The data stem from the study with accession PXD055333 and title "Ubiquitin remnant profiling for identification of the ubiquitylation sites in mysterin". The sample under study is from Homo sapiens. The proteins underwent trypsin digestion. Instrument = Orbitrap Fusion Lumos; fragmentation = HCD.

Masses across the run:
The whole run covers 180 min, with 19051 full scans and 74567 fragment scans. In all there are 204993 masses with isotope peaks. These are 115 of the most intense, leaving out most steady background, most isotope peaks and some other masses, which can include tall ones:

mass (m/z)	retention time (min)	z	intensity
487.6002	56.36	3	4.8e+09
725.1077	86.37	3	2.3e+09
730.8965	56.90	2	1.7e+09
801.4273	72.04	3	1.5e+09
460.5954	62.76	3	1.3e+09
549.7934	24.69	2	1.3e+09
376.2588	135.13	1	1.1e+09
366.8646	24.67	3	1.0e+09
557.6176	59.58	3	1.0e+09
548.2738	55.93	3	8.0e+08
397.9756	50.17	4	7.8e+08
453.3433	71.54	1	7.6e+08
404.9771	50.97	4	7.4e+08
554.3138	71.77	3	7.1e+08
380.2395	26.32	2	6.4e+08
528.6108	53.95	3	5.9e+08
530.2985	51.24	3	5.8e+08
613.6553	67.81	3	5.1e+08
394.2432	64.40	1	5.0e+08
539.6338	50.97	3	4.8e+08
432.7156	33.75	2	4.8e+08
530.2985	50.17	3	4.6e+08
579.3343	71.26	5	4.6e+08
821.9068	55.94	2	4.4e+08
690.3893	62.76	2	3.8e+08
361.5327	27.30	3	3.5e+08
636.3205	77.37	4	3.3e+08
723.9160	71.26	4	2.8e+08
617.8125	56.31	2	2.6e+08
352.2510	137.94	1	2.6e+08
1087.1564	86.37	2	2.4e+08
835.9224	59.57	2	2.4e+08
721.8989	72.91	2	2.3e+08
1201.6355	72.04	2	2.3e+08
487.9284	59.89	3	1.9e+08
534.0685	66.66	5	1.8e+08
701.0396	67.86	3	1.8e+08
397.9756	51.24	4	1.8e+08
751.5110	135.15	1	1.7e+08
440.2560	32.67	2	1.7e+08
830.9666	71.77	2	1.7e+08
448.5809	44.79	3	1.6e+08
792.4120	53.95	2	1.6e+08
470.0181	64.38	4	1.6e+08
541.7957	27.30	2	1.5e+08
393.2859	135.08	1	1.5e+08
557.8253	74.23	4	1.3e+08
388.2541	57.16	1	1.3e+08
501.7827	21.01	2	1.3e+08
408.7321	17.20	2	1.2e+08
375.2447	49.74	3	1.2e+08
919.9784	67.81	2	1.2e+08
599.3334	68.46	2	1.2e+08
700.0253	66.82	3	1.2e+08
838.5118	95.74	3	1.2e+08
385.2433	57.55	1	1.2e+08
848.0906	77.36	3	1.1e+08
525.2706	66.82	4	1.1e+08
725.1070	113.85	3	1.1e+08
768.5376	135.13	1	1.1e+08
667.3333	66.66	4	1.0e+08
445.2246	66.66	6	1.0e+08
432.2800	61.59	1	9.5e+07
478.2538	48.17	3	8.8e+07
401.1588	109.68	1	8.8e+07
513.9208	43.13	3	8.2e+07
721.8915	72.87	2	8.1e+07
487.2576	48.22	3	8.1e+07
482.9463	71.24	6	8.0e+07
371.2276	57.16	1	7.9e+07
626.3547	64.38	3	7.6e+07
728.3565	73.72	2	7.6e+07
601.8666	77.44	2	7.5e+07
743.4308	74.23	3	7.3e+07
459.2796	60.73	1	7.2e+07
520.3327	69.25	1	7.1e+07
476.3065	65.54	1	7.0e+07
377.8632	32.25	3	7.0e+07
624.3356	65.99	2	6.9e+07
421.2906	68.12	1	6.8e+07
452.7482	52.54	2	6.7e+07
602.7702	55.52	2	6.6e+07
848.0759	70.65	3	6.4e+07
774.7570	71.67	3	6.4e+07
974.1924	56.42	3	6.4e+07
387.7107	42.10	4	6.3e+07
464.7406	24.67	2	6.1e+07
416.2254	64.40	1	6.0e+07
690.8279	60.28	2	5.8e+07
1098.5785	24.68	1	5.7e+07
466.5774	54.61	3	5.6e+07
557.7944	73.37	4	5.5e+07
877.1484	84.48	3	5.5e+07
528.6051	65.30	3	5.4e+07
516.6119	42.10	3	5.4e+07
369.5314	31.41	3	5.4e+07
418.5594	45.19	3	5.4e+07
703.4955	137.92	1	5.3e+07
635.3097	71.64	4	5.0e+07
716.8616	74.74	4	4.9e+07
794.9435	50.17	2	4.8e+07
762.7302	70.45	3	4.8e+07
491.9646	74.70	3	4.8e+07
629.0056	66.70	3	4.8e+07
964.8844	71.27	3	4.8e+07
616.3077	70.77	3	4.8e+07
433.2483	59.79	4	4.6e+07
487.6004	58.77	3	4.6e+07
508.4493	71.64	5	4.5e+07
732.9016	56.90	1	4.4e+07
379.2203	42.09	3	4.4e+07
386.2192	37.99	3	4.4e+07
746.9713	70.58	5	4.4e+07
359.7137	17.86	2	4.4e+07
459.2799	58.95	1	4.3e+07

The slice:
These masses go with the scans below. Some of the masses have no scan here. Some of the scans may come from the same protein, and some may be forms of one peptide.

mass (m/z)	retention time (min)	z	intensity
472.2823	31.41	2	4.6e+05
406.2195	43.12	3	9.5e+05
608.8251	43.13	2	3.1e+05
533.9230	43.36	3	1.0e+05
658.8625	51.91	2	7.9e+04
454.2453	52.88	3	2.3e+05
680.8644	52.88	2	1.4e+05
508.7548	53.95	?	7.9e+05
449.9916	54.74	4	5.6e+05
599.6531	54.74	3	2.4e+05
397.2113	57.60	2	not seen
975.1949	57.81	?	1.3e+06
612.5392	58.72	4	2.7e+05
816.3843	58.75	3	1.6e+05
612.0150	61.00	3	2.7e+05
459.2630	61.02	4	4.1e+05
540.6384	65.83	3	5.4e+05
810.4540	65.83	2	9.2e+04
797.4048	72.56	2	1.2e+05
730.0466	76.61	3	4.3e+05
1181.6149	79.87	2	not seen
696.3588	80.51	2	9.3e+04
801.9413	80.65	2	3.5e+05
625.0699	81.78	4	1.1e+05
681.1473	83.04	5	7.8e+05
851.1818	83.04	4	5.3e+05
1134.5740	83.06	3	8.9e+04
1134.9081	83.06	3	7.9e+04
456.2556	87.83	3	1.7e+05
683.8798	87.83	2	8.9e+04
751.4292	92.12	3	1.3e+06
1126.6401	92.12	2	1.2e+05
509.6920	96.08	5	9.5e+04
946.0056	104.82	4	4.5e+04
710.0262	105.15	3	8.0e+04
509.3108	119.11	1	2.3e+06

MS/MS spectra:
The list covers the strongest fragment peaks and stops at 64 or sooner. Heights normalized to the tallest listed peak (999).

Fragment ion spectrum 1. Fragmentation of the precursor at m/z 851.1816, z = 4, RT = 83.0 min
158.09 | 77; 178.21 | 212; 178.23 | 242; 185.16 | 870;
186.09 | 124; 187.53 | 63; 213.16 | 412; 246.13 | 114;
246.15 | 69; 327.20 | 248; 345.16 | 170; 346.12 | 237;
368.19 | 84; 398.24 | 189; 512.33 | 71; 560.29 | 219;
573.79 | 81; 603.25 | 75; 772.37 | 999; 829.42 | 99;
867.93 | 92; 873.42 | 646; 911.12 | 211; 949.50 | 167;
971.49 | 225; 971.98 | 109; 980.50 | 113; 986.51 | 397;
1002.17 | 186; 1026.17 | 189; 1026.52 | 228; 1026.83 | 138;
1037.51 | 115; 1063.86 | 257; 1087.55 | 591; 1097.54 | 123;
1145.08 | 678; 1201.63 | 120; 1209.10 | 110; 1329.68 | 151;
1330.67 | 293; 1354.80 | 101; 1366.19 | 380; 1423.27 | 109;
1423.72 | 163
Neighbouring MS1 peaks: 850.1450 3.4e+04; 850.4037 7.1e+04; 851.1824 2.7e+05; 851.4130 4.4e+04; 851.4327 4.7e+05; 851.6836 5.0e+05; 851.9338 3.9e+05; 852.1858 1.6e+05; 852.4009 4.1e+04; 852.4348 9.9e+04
Fragment annotation: 246.15 [y2], 560.29 [y4], 772.37 [y6], 873.42 [y7], 986.51 [y8], 1087.55 [y9], 1329.68 [y10], 971.49 [y15^2], 1145.08 [y18^2], 1201.63 [y19^2], 1330.67 [y21^2], 1366.19 [y22^2], 911.12 [y22^3], 1002.17 [y24^3], 1063.86 [y26^3], 213.16 [b2], 327.20 [b3], 398.24 [b4], 158.09 [y1-NH3], 185.16 [a2], 186.09 [int NA], 345.16 [int AC[+57.0215]L], 346.12 [int NAC[+57.0215]]
Best candidate: LVNAC[+57.0215]LAEELPHIHAFEQK[+114.0429]TLTPDQWAR, 99%

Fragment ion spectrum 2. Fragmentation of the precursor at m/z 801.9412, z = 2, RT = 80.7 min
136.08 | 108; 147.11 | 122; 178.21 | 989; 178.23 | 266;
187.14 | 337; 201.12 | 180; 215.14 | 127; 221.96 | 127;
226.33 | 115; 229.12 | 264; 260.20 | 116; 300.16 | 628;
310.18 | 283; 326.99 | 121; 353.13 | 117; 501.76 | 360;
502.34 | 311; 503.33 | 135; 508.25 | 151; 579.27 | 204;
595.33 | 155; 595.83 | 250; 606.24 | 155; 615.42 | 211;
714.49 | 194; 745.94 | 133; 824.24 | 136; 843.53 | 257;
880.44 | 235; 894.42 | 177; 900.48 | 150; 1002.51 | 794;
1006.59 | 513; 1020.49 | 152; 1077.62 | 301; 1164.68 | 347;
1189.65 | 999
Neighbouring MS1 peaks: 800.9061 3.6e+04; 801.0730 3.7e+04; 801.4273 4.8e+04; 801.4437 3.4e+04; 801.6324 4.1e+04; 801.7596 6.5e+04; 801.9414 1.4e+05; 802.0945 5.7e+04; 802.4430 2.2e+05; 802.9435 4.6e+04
Fragment annotation: 147.11 [y1], 260.20 [y2], 502.34 [y3], 615.42 [y4], 714.49 [y5], 843.53 [y6], 1006.59 [y7], 1077.62 [y8], 1164.68 [y9], 310.18 [b3], 508.25 [b5-H2O], 579.27 [b6-H2O], 136.08 [immonium Y]
Best candidate: [-17.0265]-QVVESAYEVIK[+114.0429]LK, 99%

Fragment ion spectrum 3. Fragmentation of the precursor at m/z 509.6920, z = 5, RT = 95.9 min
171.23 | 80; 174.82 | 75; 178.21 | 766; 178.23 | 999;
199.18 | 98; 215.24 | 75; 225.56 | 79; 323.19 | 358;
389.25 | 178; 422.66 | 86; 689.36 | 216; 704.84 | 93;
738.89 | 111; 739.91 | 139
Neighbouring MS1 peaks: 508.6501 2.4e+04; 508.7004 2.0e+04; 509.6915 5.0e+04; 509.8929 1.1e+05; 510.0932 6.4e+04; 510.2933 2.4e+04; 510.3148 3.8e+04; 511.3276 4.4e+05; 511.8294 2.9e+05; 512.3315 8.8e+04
Fragment annotation: 389.25 [y6^2], 689.36 [y11^2], 738.89 [y12^2], 199.18 [a2]
Best candidate: LIPFLEK[+114.0429]LVELNEDVRPHIR, 60%

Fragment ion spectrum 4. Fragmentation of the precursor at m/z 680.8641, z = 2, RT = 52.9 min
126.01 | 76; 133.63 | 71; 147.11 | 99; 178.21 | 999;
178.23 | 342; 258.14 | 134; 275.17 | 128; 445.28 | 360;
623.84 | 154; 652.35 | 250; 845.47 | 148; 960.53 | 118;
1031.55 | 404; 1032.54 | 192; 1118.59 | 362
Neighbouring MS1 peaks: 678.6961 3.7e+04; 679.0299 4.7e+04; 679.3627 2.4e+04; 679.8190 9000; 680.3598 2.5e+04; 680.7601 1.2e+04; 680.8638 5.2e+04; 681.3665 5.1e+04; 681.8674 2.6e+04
Fragment annotation: 147.11 [y1], 275.17 [y2], 445.28 [y4], 845.47 [y7], 960.53 [y8], 1031.55 [y9], 1118.59 [y10], 258.14 [y2-NH3]
Best candidate: K[+114.0429]SADTLWGIQK, 99%

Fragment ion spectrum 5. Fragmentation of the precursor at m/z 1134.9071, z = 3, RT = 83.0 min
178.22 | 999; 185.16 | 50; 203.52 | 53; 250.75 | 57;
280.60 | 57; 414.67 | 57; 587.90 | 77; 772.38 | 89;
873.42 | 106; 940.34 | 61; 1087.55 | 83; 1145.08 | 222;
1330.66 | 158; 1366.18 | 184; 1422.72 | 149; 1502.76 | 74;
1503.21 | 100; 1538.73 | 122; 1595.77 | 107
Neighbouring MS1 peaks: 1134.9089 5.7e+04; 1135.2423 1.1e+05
Fragment annotation: 772.38 [y6], 873.42 [y7], 1087.55 [y9], 1145.08 [y18^2], 1330.66 [y21^2], 1366.18 [y22^2], 1422.72 [y23^2], 185.16 [a2]
Best candidate: LVNAC[+57.0215]LAEELPHIHAFEQK[+114.0429]TLTPDQWAR selected as M+1, 85%

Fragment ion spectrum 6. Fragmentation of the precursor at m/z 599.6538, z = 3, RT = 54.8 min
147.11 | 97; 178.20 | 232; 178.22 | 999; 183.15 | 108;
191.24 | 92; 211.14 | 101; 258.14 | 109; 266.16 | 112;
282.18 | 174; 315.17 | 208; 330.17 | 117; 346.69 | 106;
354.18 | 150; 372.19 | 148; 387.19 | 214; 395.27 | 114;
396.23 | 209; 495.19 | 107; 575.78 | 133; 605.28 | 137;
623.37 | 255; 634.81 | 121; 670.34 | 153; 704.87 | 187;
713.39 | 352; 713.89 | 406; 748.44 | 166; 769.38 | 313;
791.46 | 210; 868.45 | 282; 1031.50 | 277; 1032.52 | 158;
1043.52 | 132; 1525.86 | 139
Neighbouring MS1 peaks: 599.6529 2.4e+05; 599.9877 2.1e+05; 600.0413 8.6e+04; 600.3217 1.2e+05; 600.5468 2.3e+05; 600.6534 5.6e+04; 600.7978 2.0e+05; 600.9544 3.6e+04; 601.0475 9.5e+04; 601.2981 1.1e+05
Fragment annotation: 147.11 [y1], 769.38 [y6], 868.45 [y7], 1031.50 [y8], 713.39 [y12^2], 372.19 [b2], 266.16 [y2-H2O], 605.28 [y5-NH3], 704.87 [y12-NH3^2], 354.18 [b2-H2O], 748.44 [b6-H2O], 282.18 [int PLA], 395.27 [int PLAL], 713.89 [y12^2+i]
Best candidate: EK[+114.0429]PLALYVFSHNHK, 90%

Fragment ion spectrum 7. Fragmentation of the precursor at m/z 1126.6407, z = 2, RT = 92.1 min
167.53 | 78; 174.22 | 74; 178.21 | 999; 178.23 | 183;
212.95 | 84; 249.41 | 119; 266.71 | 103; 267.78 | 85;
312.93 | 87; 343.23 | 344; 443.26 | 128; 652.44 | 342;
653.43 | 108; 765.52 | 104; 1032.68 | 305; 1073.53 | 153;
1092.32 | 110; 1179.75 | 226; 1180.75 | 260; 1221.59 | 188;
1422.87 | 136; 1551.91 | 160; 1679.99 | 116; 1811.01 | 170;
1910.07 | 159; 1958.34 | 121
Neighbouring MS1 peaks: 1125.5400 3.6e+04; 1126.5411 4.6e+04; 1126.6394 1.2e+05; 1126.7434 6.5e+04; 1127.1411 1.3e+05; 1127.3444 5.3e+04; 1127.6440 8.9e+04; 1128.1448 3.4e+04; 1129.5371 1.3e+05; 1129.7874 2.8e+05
Fragment annotation: 343.23 [y3], 652.44 [y6], 765.52 [y7], 1032.68 [y10], 1179.75 [y11], 443.26 [b3], 1073.53 [b8], 1910.07 [b16], 1180.75 [y11+i]
Best candidate: TK[+114.0429]VMQEEIFGPILPIVPVK, 90%

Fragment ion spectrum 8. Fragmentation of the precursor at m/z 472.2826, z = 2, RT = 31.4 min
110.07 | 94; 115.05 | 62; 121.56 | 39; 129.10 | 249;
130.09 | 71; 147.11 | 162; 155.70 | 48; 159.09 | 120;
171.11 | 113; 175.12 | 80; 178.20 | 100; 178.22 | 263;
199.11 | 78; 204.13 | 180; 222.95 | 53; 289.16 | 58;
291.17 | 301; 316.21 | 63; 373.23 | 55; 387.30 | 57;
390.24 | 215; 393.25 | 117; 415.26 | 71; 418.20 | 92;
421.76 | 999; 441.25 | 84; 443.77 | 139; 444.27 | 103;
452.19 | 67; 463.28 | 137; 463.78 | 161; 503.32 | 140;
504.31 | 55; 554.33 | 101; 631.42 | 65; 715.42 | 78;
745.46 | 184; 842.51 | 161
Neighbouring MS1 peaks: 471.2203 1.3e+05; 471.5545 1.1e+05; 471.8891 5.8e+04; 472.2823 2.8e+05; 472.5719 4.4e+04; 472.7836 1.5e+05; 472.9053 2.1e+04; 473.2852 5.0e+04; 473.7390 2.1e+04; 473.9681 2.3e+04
Fragment annotation: 147.11 [y1], 204.13 [y2], 291.17 [y3], 390.24 [y4], 503.32 [y5], 745.46 [y6], 373.23 [y6^2], 842.51 [y7], 421.76 [y7^2], 199.11 [b2], 441.25 [b3], 554.33 [b4], 129.10 [y1-H2O], 130.09 [y1-NH3], 171.11 [a2], 463.28 [p-H2O^2]
Best candidate: TPK[+114.0429]IVSGK, 99%

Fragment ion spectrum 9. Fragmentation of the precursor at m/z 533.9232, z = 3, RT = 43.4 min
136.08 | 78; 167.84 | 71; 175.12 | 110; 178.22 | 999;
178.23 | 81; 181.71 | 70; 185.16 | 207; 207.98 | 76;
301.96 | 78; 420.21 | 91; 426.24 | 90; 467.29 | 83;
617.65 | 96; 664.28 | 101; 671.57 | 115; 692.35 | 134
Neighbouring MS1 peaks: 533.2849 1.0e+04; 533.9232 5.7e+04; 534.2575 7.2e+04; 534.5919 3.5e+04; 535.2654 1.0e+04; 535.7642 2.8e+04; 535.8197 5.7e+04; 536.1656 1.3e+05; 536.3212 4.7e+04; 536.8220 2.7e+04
Fragment annotation: 175.12 [y1], 420.21 [y4], 664.28 [y6], 692.35 [y11^2]
Best candidate: SELNK[+114.0429]HIEDGMGR, 90%

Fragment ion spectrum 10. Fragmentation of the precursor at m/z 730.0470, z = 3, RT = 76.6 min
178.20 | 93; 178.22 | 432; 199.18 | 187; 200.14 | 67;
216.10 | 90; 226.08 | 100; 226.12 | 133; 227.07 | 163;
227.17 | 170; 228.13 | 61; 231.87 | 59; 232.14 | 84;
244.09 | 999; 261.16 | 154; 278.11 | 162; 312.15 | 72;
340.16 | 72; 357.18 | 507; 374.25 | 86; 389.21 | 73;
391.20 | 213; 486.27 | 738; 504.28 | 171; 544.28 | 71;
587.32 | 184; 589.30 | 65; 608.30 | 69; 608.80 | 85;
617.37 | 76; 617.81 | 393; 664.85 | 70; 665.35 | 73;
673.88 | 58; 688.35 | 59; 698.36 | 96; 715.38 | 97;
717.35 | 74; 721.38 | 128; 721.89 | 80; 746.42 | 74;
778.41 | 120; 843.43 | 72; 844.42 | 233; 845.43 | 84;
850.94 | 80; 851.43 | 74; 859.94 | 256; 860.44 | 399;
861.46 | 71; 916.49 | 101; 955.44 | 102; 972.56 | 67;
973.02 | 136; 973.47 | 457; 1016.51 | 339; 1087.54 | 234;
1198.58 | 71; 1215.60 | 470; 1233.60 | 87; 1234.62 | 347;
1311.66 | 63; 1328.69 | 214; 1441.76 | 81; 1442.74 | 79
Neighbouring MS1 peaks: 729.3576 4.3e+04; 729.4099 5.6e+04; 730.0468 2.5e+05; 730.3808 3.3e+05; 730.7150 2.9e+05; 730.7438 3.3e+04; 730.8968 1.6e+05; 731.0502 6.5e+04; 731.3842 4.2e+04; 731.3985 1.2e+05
Fragment annotation: 261.16 [y2], 389.21 [y3], 486.27 [y4], 587.32 [y5], 715.38 [y6], 844.42 [y7], 973.47 [y8], 1215.60 [y9], 608.30 [y9^2], 1328.69 [y10], 664.85 [y10^2], 1441.76 [y11], 721.38 [y11^2], 778.41 [y12^2], 859.94 [y13^2], 916.49 [y14^2], 973.02 [y15^2], 244.09 [b2], 357.18 [b3], 860.44 [b7], 698.36 [y6-NH3], 955.44 [y8-H2O], 1198.58 [y9-NH3], 1311.66 [y10-NH3], 850.94 [y13-H2O^2], 851.43 [y13-NH3^2], 226.08 [b2-H2O], 227.07 [b2-NH3], 340.16 [b3-NH3], 843.43 [b7-NH3], 216.10 [a2], 199.18 [int LI-CO], 200.14 [int NL-CO], 226.12 [int PQ], 227.17 [int LI], 228.13 [int NL], 278.11 [int YN], 391.20 [int IYN], 504.28 [int LIYN], 608.80 [y9^2+i], 665.35 [y10^2+i]
Best candidate: DQLIYNLLK[+114.0429]EEQTPQNK, 99%

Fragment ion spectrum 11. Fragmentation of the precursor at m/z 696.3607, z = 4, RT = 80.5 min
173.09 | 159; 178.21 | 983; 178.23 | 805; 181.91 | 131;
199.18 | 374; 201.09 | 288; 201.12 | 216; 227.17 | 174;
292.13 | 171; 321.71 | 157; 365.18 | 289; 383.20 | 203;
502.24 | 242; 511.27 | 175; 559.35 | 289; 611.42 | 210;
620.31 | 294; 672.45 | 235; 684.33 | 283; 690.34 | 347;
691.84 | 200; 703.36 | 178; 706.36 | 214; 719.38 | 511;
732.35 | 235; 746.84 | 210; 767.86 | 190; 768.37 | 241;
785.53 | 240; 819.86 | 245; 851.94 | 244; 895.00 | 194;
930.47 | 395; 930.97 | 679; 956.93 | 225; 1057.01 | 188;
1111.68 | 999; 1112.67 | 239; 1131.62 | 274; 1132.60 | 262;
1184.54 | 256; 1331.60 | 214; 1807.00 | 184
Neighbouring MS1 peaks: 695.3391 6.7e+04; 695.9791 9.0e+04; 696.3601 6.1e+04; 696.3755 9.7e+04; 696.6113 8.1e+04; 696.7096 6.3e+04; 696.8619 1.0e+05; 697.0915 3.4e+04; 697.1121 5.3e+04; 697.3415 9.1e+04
Fragment annotation: 620.31 [y6], 719.38 [y7], 1131.62 [y10], 684.33 [b5], 690.34 [b11^2], 201.12 [y2-NH3], 732.35 [b12-NH3^2], 767.86 [b13-NH3^2]
Best candidate: QRFDHIFYTGNTAVGK[+114.0429]IVMEAAAK selected as M+1, 60%

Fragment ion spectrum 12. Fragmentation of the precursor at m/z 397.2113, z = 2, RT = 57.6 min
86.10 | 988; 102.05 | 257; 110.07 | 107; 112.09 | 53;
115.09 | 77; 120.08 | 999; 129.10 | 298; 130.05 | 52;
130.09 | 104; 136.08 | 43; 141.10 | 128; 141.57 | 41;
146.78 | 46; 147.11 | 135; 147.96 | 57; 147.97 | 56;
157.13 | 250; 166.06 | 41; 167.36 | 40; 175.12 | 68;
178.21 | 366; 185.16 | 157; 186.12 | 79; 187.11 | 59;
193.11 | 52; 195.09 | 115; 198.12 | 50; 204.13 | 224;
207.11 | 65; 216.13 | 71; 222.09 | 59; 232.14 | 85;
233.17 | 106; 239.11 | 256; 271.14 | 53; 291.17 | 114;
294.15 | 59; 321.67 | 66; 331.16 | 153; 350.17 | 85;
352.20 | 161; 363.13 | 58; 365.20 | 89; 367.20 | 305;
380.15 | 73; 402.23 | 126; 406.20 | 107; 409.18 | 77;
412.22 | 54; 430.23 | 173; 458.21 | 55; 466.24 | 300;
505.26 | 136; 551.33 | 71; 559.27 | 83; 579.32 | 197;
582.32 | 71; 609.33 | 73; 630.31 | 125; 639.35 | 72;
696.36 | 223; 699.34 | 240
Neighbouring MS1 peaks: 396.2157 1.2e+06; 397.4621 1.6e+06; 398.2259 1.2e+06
Fragment annotation: -
Best candidate: not identified

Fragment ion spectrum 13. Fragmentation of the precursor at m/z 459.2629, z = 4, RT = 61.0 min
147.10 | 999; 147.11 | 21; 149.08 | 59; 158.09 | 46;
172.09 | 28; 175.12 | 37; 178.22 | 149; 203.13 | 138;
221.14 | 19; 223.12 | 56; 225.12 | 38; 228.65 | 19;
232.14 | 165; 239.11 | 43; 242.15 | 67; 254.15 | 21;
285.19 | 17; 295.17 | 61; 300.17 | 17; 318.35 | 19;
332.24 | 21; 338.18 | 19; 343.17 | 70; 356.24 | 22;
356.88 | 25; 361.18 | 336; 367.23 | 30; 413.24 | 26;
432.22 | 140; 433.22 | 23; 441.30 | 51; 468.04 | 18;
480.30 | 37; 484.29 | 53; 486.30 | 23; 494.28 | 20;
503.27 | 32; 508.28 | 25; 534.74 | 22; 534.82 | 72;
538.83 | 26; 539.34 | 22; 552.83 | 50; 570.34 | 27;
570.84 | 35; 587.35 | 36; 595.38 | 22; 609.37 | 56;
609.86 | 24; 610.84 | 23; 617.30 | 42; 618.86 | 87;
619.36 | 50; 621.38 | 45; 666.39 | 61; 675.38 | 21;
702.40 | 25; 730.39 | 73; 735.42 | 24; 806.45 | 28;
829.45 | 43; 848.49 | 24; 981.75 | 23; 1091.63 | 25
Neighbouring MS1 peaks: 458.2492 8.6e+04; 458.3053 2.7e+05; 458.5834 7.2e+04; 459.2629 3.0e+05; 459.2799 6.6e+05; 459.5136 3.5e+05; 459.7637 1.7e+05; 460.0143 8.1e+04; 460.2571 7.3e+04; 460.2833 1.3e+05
Fragment annotation: 175.12 [y1], 232.14 [y2], 361.18 [y3], 432.22 [y4], 617.30 [y6], 730.39 [y7], 829.45 [y8], 242.15 [b2], 484.29 [b3], 552.83 [b9^2], 609.37 [b10^2], 666.39 [b11^2], 158.09 [y1-NH3], 343.17 [y3-H2O], 172.09 [y3-H2O^2], 225.12 [b2-NH3]
Best candidate: LQK[+114.0429]LGITHVLNAAEGR, 99%

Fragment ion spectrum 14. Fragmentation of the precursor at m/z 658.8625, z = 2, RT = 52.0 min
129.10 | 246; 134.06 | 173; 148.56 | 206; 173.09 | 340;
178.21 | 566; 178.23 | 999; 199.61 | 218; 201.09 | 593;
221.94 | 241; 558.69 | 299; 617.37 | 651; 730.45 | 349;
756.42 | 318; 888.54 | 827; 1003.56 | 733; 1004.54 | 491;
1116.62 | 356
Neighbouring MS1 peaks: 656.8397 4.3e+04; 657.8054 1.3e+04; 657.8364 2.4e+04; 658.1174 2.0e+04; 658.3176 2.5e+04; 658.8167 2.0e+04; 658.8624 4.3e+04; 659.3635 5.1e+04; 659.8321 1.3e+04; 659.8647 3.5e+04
Fragment annotation: 617.37 [y4], 730.45 [y5], 888.54 [y7], 1003.56 [y8], 1116.62 [y9], 201.09 [b2], 173.09 [a2]
Best candidate: AELDGTILK[+114.0429]SR, 99%

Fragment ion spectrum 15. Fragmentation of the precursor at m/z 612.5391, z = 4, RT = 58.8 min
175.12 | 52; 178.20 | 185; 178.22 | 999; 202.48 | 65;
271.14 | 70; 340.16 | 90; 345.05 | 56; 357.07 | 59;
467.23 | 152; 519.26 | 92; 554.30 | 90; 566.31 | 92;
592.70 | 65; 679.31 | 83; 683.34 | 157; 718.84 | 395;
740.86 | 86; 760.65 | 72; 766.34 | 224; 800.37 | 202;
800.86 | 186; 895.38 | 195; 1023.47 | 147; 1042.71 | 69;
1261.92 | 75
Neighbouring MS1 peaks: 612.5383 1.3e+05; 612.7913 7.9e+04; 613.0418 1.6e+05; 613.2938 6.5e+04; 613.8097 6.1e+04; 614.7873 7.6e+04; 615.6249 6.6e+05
Fragment annotation: 175.12 [y1], 467.23 [y3], 679.31 [y5], 340.16 [y5^2], 766.34 [y6], 895.38 [y7], 1023.47 [y8], 718.84 [y12^2], 800.37 [y13^2], 554.30 [b4-H2O], 683.34 [b5-H2O], 519.26 [int K[+114.0429]EF]
Best candidate: ETVK[+114.0429]EFYGENIKESPDYER, 90%

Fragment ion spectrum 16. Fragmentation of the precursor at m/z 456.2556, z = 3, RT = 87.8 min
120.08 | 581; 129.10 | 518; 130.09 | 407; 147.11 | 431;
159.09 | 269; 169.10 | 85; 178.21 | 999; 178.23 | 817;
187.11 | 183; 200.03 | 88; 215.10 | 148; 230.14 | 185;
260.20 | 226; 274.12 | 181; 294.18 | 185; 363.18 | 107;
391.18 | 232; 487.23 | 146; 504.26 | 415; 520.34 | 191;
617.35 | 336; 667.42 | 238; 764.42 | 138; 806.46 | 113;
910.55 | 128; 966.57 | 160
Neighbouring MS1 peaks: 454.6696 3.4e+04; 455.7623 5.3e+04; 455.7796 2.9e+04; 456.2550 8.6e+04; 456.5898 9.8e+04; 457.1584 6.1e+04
Fragment annotation: 147.11 [y1], 260.20 [y2], 520.34 [y4], 667.42 [y5], 966.57 [y7], 215.10 [b2], 129.10 [y1-H2O], 130.09 [y1-NH3], 187.11 [a2], 120.08 [immonium F], 159.09 [immonium W]
Best candidate: VDWGK[+114.0429]FFLLK, 99%

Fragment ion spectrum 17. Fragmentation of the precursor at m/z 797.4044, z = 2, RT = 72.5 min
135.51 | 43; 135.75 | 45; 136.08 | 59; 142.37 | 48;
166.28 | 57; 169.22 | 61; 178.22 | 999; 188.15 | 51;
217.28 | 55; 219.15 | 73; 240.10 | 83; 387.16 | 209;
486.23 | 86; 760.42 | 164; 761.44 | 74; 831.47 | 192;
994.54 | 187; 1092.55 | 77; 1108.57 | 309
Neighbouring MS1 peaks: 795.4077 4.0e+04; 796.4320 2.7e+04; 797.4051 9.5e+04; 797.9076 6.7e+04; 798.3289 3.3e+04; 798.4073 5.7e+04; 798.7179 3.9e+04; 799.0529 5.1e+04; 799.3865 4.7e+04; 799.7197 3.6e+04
Fragment annotation: 760.42 [y5], 831.47 [y6], 994.54 [y7], 1108.57 [y8], 240.10 [b2], 387.16 [b3], 486.23 [b4], 136.08 [immonium Y]
Best candidate: [-17.0265]-QQFVNYATEK[+114.0429]LR, 99%

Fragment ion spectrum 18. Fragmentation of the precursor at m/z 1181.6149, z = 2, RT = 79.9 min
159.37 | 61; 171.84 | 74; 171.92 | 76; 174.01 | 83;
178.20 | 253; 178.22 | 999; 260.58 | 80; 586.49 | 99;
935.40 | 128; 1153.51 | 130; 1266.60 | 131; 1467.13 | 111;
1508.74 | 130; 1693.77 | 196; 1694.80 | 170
Fragment annotation: 935.40 [y9], 1153.51 [y11], 1266.60 [y12], 1508.74 [y13]
Best candidate: ILSLLEGQK[+114.0429]IAFGGETDEATR, 60%

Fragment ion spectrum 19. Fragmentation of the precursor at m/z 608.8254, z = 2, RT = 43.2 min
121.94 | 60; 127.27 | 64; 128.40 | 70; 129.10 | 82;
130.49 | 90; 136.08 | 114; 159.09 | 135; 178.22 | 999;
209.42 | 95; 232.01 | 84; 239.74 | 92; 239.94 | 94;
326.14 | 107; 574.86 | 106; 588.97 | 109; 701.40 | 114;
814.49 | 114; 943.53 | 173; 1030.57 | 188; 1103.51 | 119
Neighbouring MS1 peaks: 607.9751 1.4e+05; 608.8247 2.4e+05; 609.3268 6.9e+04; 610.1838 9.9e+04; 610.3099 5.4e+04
Fragment annotation: 701.40 [y5], 814.49 [y6], 943.53 [y7], 1030.57 [y8], 159.09 [immonium W]
Best candidate: WSEIQK[+114.0429]GVR, 99%

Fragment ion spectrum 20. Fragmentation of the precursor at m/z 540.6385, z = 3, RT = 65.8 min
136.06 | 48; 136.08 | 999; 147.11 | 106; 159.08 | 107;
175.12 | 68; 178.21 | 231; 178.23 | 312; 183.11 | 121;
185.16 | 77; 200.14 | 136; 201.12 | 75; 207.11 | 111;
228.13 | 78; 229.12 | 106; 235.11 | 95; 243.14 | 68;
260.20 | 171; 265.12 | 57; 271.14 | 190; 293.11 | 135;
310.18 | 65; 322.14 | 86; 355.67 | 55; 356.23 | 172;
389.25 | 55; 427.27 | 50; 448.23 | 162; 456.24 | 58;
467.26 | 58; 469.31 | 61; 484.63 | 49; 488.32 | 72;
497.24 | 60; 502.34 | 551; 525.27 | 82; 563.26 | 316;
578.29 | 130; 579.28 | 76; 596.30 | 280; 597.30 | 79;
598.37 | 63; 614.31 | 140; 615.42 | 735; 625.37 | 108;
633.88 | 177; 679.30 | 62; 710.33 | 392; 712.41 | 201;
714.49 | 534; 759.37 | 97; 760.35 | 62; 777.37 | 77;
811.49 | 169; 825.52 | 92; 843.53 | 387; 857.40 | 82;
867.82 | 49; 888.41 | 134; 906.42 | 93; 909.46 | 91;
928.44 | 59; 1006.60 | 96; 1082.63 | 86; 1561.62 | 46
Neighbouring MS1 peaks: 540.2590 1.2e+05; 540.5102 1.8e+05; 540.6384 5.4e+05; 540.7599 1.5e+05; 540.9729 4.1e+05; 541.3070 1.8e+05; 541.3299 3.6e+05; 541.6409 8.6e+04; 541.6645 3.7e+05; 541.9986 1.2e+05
Compared with scan 2, the neutral mass is about 17.03 Da heavier. Recurring here: scan 2's y1, y2, y3, y4, y5, y6 and y7.
Fragment annotation: 147.11 [y1], 260.20 [y2], 502.34 [y3], 615.42 [y4], 714.49 [y5], 843.53 [y6], 1006.60 [y7], 228.13 [b2], 456.24 [b4], 614.31 [b6], 777.37 [b7], 906.42 [b8], 825.52 [y6-H2O], 310.18 [b3-NH3], 525.27 [b5-H2O], 596.30 [b6-H2O], 759.37 [b7-H2O], 760.35 [b7-NH3], 888.41 [b8-H2O], 200.14 [a2], 159.08 [int SA], 201.12 [int VE-CO], 207.11 [int AY-CO], 229.12 [int VE], 235.11 [int AY], 265.12 [int YE-CO], 293.11 [int YE], 322.14 [int SAY], 356.23 [int IK[+114.0429]], 469.31 [int IK[+114.0429]L], 136.08 [immonium Y]
Best candidate: QVVESAYEVIK[+114.0429]LK, 99%

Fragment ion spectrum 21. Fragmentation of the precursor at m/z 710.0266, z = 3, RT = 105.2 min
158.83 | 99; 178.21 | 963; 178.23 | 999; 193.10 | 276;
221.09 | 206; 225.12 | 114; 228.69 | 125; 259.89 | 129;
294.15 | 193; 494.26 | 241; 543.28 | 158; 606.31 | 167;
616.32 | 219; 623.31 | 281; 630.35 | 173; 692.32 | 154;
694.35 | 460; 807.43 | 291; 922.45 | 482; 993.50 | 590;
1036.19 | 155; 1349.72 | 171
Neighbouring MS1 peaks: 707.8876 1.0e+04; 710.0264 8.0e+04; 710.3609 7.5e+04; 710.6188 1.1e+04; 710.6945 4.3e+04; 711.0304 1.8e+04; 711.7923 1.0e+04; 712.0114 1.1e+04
Fragment annotation: 294.15 [y2], 494.26 [y4], 623.31 [y5], 694.35 [y6], 807.43 [y7], 922.45 [y8], 993.50 [y9], 1349.72 [y13], 221.09 [b2], 193.10 [a2]
Best candidate: GYTSWAIGLSVADLAESIM[+15.9949]K, 90%

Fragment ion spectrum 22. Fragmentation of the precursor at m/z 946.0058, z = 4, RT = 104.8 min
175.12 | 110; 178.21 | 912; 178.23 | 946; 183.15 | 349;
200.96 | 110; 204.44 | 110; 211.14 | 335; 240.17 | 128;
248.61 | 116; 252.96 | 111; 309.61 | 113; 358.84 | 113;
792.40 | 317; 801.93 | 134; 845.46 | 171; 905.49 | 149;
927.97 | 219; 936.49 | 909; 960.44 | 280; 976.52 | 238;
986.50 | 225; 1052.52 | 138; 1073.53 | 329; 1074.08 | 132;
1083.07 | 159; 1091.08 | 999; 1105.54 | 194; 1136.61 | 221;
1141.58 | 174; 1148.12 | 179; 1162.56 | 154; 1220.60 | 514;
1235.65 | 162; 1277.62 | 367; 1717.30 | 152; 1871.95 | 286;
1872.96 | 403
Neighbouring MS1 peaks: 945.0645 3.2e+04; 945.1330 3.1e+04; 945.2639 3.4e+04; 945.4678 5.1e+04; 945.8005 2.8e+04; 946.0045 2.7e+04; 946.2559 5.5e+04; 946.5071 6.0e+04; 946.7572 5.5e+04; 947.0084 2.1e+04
Fragment annotation: -
Best candidate: no reliable match

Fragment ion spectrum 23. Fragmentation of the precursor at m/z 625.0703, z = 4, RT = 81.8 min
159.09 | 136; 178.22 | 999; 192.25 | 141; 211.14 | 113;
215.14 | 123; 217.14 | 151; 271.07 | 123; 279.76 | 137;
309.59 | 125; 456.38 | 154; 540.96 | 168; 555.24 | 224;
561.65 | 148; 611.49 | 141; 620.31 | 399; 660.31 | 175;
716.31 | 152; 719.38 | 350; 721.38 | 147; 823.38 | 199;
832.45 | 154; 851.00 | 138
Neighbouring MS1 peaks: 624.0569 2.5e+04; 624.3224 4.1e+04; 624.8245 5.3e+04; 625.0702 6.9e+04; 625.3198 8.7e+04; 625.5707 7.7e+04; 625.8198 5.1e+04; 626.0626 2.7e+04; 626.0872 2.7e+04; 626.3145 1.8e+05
Fragment annotation: 620.31 [y6], 719.38 [y7], 832.45 [y8], 660.31 [b5], 823.38 [b6]
Best candidate: FDHIFYTGNTAVGK[+114.0429]IVMEAAAK, 60%

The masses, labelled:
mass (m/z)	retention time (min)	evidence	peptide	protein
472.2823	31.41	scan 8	TPK[+114.0429]IVSGK	LDHA
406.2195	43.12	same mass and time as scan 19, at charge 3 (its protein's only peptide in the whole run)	WSEIQK[+114.0429]GVR	CMAS (rests on one peptide)
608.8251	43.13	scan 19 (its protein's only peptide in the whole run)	WSEIQK[+114.0429]GVR	CMAS (rests on one peptide)
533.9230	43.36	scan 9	SELNK[+114.0429]HIEDGMGR	MFN1
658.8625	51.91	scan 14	AELDGTILK[+114.0429]SR	PSPC1
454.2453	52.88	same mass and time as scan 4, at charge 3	K[+114.0429]SADTLWGIQK	LDHA
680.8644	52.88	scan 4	K[+114.0429]SADTLWGIQK	LDHA
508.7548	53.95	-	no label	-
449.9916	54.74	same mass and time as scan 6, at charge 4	EK[+114.0429]PLALYVFSHNHK	ALDH3A2
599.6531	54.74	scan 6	EK[+114.0429]PLALYVFSHNHK	ALDH3A2
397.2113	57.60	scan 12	no label	-
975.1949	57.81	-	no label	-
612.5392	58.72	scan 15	ETVK[+114.0429]EFYGENIKESPDYER	ALDH3A2
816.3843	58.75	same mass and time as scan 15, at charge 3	ETVK[+114.0429]EFYGENIKESPDYER	ALDH3A2
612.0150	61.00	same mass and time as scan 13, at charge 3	LQK[+114.0429]LGITHVLNAAEGR	DUSP3
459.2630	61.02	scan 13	LQK[+114.0429]LGITHVLNAAEGR	DUSP3
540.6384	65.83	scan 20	QVVESAYEVIK[+114.0429]LK	LDHA
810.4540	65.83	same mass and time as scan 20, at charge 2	QVVESAYEVIK[+114.0429]LK	LDHA
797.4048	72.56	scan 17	[-17.0265]-QQFVNYATEK[+114.0429]LR	MFN1
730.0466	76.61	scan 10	DQLIYNLLK[+114.0429]EEQTPQNK	LDHA
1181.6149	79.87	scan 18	ILSLLEGQK[+114.0429]IAFGGETDEATR (uncertain)	ALDH3A2, if the peptide is right
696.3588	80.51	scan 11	QRFDHIFYTGNTAVGK[+114.0429]IVMEAAAK selected as M+1 (uncertain)	ALDH3A2, if the peptide is right
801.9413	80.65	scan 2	[-17.0265]-QVVESAYEVIK[+114.0429]LK	LDHA
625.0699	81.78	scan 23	FDHIFYTGNTAVGK[+114.0429]IVMEAAAK (uncertain)	ALDH3A2, if the peptide is right
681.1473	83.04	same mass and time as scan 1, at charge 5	LVNAC[+57.0215]LAEELPHIHAFEQK[+114.0429]TLTPDQWAR	BOLA2
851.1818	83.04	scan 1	LVNAC[+57.0215]LAEELPHIHAFEQK[+114.0429]TLTPDQWAR	BOLA2
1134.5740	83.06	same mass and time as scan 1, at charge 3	LVNAC[+57.0215]LAEELPHIHAFEQK[+114.0429]TLTPDQWAR	BOLA2
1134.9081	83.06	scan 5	LVNAC[+57.0215]LAEELPHIHAFEQK[+114.0429]TLTPDQWAR selected as M+1	BOLA2
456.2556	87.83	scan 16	VDWGK[+114.0429]FFLLK	ALDH3A2
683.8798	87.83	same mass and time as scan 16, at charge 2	VDWGK[+114.0429]FFLLK	ALDH3A2
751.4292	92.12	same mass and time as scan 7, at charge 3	TK[+114.0429]VMQEEIFGPILPIVPVK	ALDH3A2
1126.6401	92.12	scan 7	TK[+114.0429]VMQEEIFGPILPIVPVK	ALDH3A2
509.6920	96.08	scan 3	LIPFLEK[+114.0429]LVELNEDVRPHIR (uncertain)	CTDSPL2, if the peptide is right
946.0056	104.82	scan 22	no label	-
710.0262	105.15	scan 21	GYTSWAIGLSVADLAESIM[+15.9949]K	LDHA
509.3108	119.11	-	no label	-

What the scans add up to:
- Scans 2, 4, 8, 10, 20 and 21: 5 peptides of L-lactate dehydrogenase A chain (LDHA, P00338). These scans cover residues 6-22, 74-81, 233-265 and 318-328 of its 332 residues.
- Scans 6, 7, 15 and 16: 4 peptides of Aldehyde dehydrogenase family 3 member A2 (ALDH3A2, P51648). These scans cover residues 263-281, 325-343, 356-369 and 448-457 of its 485 residues. Scans 11, 18 and 23 may belong here too.
- Scans 9 and 17: 2 peptides of Mitofusin-1 (MFN1, Q8IWA4). These scans cover residues 443-455 and 644-655 of its 741 residues.